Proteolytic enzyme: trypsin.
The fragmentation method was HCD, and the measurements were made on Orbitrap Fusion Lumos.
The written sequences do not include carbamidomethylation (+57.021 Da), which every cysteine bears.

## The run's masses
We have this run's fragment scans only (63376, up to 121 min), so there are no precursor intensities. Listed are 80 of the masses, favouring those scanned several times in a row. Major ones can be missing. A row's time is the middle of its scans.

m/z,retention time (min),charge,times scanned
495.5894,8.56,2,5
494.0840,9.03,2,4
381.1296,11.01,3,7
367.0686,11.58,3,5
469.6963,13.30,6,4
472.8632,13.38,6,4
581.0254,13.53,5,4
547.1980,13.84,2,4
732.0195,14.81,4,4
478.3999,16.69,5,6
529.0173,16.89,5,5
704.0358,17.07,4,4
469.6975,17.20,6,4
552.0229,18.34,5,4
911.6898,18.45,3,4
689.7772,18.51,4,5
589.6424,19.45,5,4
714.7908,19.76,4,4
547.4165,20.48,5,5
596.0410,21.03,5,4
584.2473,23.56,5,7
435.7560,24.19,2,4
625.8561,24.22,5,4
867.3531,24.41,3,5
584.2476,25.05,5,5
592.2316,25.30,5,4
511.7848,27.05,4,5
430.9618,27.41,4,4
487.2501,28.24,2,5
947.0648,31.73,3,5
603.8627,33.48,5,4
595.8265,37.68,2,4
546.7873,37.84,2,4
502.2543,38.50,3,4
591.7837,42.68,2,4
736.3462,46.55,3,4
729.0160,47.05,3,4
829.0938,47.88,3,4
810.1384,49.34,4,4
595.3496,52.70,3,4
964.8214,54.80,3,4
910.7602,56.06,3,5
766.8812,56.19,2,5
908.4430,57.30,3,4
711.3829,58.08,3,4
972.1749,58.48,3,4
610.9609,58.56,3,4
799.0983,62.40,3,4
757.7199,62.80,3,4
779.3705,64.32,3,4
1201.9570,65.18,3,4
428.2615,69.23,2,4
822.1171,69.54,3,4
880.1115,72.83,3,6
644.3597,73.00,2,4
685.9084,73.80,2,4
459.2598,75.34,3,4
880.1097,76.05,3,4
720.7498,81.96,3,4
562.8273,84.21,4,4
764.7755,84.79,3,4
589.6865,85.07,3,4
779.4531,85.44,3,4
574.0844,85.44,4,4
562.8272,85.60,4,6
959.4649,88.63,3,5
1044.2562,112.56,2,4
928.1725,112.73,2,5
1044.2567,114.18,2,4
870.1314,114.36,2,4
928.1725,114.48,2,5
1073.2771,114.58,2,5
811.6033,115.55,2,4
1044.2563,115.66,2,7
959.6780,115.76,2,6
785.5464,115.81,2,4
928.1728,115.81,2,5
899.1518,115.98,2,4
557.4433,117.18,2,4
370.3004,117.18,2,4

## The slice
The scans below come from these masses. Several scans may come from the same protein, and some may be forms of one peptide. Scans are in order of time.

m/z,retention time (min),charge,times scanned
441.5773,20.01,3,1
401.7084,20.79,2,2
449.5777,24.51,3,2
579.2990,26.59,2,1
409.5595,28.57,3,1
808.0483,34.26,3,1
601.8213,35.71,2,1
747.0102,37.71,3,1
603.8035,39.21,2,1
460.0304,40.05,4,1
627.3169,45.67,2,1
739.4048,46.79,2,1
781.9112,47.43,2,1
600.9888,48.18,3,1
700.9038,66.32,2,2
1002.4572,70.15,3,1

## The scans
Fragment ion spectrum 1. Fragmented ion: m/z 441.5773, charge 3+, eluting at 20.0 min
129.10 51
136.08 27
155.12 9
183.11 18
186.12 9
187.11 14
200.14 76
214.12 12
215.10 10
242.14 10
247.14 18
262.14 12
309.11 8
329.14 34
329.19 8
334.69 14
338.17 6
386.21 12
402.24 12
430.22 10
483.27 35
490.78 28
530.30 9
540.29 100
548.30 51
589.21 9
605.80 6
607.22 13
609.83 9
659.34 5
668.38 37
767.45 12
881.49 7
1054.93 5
What each peak is: [(329.19, "y3 +PGR"), (386.21, "y4 +G"), (483.27, "y5 +P"), (242.14, "y5(2+)"), (540.29, "y6 +G"), (668.38, "y7 +K"), (334.69, "y7(2+)"), (767.45, "y8 +V"), (881.49, "y9 +N"), (490.78, "y10(2+) +V"), (548.30, "y11(2+) +D"), (200.14, "a2"), (186.12, "int(KG)"), (187.11, "int(DV-CO)"), (214.12, "int(VN)"), (215.10, "int(DV)"), (329.14, "int(DVN)")]
Peptide: NLDVNVKGPGPGR - confident

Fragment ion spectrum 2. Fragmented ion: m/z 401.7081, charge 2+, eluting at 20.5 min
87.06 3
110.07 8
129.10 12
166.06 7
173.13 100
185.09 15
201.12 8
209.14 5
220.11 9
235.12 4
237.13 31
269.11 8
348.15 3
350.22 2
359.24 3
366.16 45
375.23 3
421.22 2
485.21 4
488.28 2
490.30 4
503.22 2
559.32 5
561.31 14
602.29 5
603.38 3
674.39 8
What each peak is: none
Peptide: none found

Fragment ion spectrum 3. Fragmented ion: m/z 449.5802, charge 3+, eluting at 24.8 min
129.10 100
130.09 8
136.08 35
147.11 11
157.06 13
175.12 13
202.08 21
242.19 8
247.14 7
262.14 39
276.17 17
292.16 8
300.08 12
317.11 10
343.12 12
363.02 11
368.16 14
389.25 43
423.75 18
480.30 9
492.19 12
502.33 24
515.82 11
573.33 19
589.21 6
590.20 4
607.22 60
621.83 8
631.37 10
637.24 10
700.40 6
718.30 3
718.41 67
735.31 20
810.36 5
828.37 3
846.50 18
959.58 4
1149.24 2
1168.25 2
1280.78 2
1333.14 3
What each peak is: [(175.12, "y1 +R"), (276.17, "y2 +T"), (389.25, "y3 +L"), (718.41, "y6 +TEV"), (846.50, "y7 +K"), (423.75, "y7(2+)"), (959.58, "y8 +L"), (480.30, "y8(2+)"), (515.82, "y9(2+) +A"), (573.33, "y10(2+) +D"), (202.08, "b2 +SN"), (317.11, "b3 +D"), (700.40, "y6-H2O"), (621.83, "y11-NH3(2+)"), (300.08, "b3-NH3")]
Peptide: SNDALKTEVLTR - confident

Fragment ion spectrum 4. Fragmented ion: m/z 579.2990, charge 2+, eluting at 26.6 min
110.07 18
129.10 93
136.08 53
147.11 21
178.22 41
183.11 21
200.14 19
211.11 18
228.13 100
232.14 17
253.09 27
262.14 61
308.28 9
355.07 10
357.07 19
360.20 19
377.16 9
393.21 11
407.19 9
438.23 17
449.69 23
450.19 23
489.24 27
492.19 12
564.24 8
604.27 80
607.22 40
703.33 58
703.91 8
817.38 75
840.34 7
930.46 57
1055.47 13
What each peak is: [(232.14, "y2 +GR"), (360.20, "y3 +Q"), (489.24, "y4 +E"), (604.27, "y5 +D"), (703.33, "y6 +V"), (817.38, "y7 +N"), (930.46, "y8 +L"), (228.13, "b2 +LN"), (211.11, "b2-NH3"), (438.23, "b4-NH3"), (200.14, "a2")]
Peptide: LNLNVDEQGR - confident

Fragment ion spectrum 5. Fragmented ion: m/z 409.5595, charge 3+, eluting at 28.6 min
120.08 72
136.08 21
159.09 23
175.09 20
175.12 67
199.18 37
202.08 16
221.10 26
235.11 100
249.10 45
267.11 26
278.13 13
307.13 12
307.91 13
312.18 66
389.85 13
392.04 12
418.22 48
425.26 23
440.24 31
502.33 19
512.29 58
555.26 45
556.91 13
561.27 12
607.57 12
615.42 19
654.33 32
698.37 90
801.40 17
What each peak is: [(175.12, "y1 +R"), (312.18, "y2 +H"), (440.24, "y3 +Q"), (555.26, "y4 +D"), (278.13, "y4(2+)"), (654.33, "y5 +V"), (801.40, "y6 +F"), (199.18, "a2"), (120.08, "immonium F")]
Peptide: LLQAFVDQHR - confident

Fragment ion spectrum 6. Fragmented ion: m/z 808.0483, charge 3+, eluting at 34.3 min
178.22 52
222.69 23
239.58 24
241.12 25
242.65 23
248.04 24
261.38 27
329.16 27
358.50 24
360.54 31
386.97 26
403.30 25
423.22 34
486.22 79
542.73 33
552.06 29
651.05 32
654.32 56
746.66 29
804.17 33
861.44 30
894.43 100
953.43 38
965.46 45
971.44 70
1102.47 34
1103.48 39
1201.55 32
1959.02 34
What each peak is: [(423.22, "y3 +FEK"), (894.43, "y7"), (965.46, "y8 +A"), (329.16, "b3 +RGD"), (654.32, "b6 +PLD"), (971.44, "b9 +TDT"), (486.22, "b9(2+)"), (1102.47, "b10 +M"), (1201.55, "b11 +V"), (953.43, "b9-H2O"), (542.73, "b10-H2O(2+)"), (1103.48, "b10 13C")]
Peptide: RGDPLDTDTMVGAQASQQQFEK - fairly confident

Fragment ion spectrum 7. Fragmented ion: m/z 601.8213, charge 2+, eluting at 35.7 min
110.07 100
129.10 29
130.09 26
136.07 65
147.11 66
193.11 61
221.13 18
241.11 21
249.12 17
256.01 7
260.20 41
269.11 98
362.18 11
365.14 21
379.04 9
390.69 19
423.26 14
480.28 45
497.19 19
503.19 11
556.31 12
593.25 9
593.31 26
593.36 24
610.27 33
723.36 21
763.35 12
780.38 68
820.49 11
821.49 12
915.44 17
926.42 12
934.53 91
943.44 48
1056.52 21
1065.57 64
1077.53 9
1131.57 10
What each peak is: [(147.11, "y1 +K"), (260.20, "y2 +I"), (423.26, "y3 +Y"), (1065.57, "y9"), (780.38, "b7"), (390.69, "b7(2+)"), (943.44, "b8 +Y"), (1056.52, "b9 +I"), (129.10, "y1-H2O"), (130.09, "y1-NH3"), (763.35, "b7-NH3"), (926.42, "b8-NH3"), (915.44, "a8"), (593.31, "precursor-NH3(2+)"), (110.07, "immonium H"), (136.07, "immonium Y")]
Peptide: HAAAWKDYIK - tentative

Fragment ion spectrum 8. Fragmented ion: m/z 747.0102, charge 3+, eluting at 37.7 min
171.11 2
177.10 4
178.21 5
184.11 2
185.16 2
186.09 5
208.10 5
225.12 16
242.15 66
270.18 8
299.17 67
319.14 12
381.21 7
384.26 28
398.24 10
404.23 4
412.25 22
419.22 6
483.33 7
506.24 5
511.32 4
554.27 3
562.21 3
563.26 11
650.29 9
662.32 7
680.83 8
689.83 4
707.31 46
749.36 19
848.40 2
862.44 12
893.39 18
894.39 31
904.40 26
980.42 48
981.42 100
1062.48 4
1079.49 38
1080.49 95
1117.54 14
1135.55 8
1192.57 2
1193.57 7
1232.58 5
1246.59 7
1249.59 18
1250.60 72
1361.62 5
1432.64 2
What each peak is: [(848.40, "y7"), (1117.54, "y10 +PAT"), (1246.59, "y11 +E"), (1361.62, "y12 +D"), (1432.64, "y13 +A"), (904.40, "y16(2+) +PDY"), (319.14, "b3 +GFN"), (980.42, "b18-H2O(2+)"), (177.10, "a2")]
Peptide: GFNIPDYADEPATAEEKESR - fairly confident
Likely also present: LQGIVSWGSGCAQK, 2+, precursor 745.87. Ions: b2 242.15, b3 299.17, b4 412.25, y4 506.24, b5 511.32, y5 563.26, y6 650.29, y7 707.31, y8 893.39, y10 1079.49, y11 1192.57, y12 1249.59

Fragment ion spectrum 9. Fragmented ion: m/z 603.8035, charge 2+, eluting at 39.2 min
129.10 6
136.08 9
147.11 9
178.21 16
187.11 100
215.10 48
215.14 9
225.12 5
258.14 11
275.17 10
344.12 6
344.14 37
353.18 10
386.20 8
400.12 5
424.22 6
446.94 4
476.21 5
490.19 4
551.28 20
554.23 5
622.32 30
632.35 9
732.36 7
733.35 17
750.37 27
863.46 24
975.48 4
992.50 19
What each peak is: [(147.11, "y1 +K"), (275.17, "y2 +Q"), (551.28, "y4 +FE"), (622.32, "y5 +A"), (750.37, "y6 +Q"), (863.46, "y7 +L"), (992.50, "y8 +E"), (215.10, "b2 +DV"), (344.14, "b3 +E"), (129.10, "y1-H2O"), (258.14, "y2-NH3"), (386.20, "y3-H2O"), (732.36, "y6-H2O"), (733.35, "y6-NH3"), (975.48, "y8-NH3"), (187.11, "a2"), (476.21, "int(QAFE)")]
Peptide: DVELQAFEQK - confident

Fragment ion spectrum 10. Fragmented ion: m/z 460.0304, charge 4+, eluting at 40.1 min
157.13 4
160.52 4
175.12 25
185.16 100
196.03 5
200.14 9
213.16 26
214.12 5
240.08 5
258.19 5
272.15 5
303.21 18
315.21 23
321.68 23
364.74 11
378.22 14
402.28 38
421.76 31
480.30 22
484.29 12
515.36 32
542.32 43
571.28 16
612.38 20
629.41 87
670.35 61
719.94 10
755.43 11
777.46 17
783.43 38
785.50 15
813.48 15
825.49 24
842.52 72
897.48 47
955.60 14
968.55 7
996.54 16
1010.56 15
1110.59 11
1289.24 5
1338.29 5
What each peak is: [(175.12, "y1 +R"), (303.21, "y2 +K"), (402.28, "y3 +V"), (515.36, "y4 +L"), (258.19, "y4(2+)"), (629.41, "y5 +N"), (315.21, "y5(2+)"), (364.74, "y6(2+) +V"), (785.50, "y7 +G"), (842.52, "y8 +G"), (421.76, "y8(2+)"), (955.60, "y9 +I"), (719.94, "y13(2+)"), (480.30, "y13(3+)"), (777.46, "y14(2+) +D"), (542.32, "y15(3+) +A"), (213.16, "b2 +VL"), (670.35, "b6"), (783.43, "b7 +L"), (612.38, "y5-NH3"), (825.49, "y8-NH3"), (185.16, "a2"), (755.43, "a7"), (214.12, "int(VN)"), (484.29, "int(DRLV)")]
Peptide: VLADDRLVIGGVNLVKR - confident

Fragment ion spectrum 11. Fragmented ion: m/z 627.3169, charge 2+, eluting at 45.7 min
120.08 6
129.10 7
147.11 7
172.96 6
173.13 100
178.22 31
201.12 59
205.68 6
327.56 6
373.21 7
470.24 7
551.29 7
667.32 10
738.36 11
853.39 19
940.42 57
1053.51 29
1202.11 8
What each peak is: [(147.11, "y1 +K"), (667.32, "y5"), (738.36, "y6 +A"), (853.39, "y7 +D"), (940.42, "y8 +S"), (1053.51, "y9 +L"), (201.12, "b2 +SL"), (129.10, "y1-H2O"), (173.13, "a2")]
Peptide: SLLSDAYEEVK - confident

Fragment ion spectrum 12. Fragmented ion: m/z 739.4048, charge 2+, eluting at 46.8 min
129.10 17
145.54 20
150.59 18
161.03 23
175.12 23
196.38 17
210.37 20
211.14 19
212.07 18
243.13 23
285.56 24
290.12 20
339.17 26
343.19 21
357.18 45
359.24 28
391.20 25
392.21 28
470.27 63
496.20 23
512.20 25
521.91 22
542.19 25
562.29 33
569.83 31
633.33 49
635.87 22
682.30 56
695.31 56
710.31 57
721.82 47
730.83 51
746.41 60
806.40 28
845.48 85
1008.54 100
What each peak is: [(175.12, "y1 +R"), (562.29, "y5"), (746.41, "y7 +LA"), (1008.54, "y9 +YV"), (243.13, "b2 +LE"), (357.18, "b3 +N"), (633.33, "b5 +LY"), (845.48, "b7 +VL"), (339.17, "b3-H2O"), (391.20, "int(NLY)")]
Peptide: LENLYVLAASQTR - confident

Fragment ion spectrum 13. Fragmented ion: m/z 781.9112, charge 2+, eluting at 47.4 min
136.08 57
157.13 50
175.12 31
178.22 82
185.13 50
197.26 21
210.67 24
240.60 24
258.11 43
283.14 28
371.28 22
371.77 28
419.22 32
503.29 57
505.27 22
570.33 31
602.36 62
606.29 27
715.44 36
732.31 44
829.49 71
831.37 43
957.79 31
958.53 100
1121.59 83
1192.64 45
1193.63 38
What each peak is: [(175.12, "y1 +R"), (503.29, "y4 +QTV"), (602.36, "y5 +V"), (715.44, "y6 +L"), (829.49, "y7 +N"), (958.53, "y8 +E"), (1121.59, "y9 +Y"), (185.13, "b2 +AL"), (157.13, "a2"), (258.11, "int(GEA)"), (136.08, "immonium Y")]
Peptide: ALGEAYENLVQTVR - confident

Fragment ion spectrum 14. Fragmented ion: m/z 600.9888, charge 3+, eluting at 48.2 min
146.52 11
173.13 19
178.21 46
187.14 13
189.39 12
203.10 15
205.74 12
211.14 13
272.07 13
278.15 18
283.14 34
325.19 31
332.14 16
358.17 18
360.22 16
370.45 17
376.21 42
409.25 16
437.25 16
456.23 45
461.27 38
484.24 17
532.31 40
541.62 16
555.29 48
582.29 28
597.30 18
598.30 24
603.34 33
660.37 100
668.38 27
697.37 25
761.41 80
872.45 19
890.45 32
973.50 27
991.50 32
What each peak is: [(360.22, "y4"), (461.27, "y5 +T"), (532.31, "y6 +A"), (603.34, "y7 +A"), (660.37, "y8 +G"), (761.41, "y9 +T"), (890.45, "y10 +E"), (991.50, "y11 +T"), (598.30, "b6"), (697.37, "b7 +V"), (872.45, "y10-H2O"), (973.50, "y11-H2O"), (211.14, "int(PL)"), (325.19, "int(PLN)"), (332.14, "int(TET)"), (456.23, "int(PLNM)"), (555.29, "int(PLNMV)"), (668.38, "int(PLNMVI)")]
Peptide: AAPLNMVITETGAATAAAK - confident

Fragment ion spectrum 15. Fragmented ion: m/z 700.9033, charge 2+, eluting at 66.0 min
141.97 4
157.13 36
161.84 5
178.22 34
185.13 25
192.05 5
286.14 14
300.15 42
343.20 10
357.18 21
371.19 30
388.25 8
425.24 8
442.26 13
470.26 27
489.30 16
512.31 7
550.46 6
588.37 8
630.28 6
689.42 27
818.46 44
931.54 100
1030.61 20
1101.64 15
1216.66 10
What each peak is: [(388.25, "y4"), (489.30, "y5 +T"), (588.37, "y6 +V"), (818.46, "y8 +E[Methyl]S"), (931.54, "y9 +I"), (1030.61, "y10 +V"), (1101.64, "y11 +A"), (1216.66, "y12 +D"), (185.13, "b2 +AL"), (300.15, "b3 +D"), (371.19, "b4 +A"), (470.26, "b5 +V"), (157.13, "a2"), (343.20, "a4"), (442.26, "a5"), (286.14, "int(DAV)")]
Peptide: ALDAVIE[Methyl]SVTGALK - doubtful

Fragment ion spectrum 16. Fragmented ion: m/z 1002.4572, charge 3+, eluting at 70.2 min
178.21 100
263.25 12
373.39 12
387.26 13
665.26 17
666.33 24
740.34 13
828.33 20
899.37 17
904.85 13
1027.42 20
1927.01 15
What each peak is: [(665.26, "y6"), (828.33, "y7 +Y"), (899.37, "y8 +A"), (1027.42, "y10 +GA"), (666.33, "b6")]
Peptide: NHAVLMPDADLDNAVSALMGAAYGSCGER - tentative

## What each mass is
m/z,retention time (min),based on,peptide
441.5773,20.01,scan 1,NLDVNVKGPGPGR
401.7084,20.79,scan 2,no label
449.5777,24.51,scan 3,SNDALKTEVLTR
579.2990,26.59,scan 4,LNLNVDEQGR
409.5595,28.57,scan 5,LLQAFVDQHR
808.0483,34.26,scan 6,RGDPLDTDTMVGAQASQQQFEK
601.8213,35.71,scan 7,HAAAWKDYIK (uncertain)
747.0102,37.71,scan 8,GFNIPDYADEPATAEEKESR
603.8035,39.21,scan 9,DVELQAFEQK
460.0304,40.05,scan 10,VLADDRLVIGGVNLVKR
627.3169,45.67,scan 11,SLLSDAYEEVK
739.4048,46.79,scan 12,LENLYVLAASQTR
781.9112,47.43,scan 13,ALGEAYENLVQTVR
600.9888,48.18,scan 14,AAPLNMVITETGAATAAAK
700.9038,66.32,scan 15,ALDAVIE[Methyl]SVTGALK (only a guess)
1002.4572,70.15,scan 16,NHAVLMPDADLDNAVSALMGAAYGSCGER (uncertain)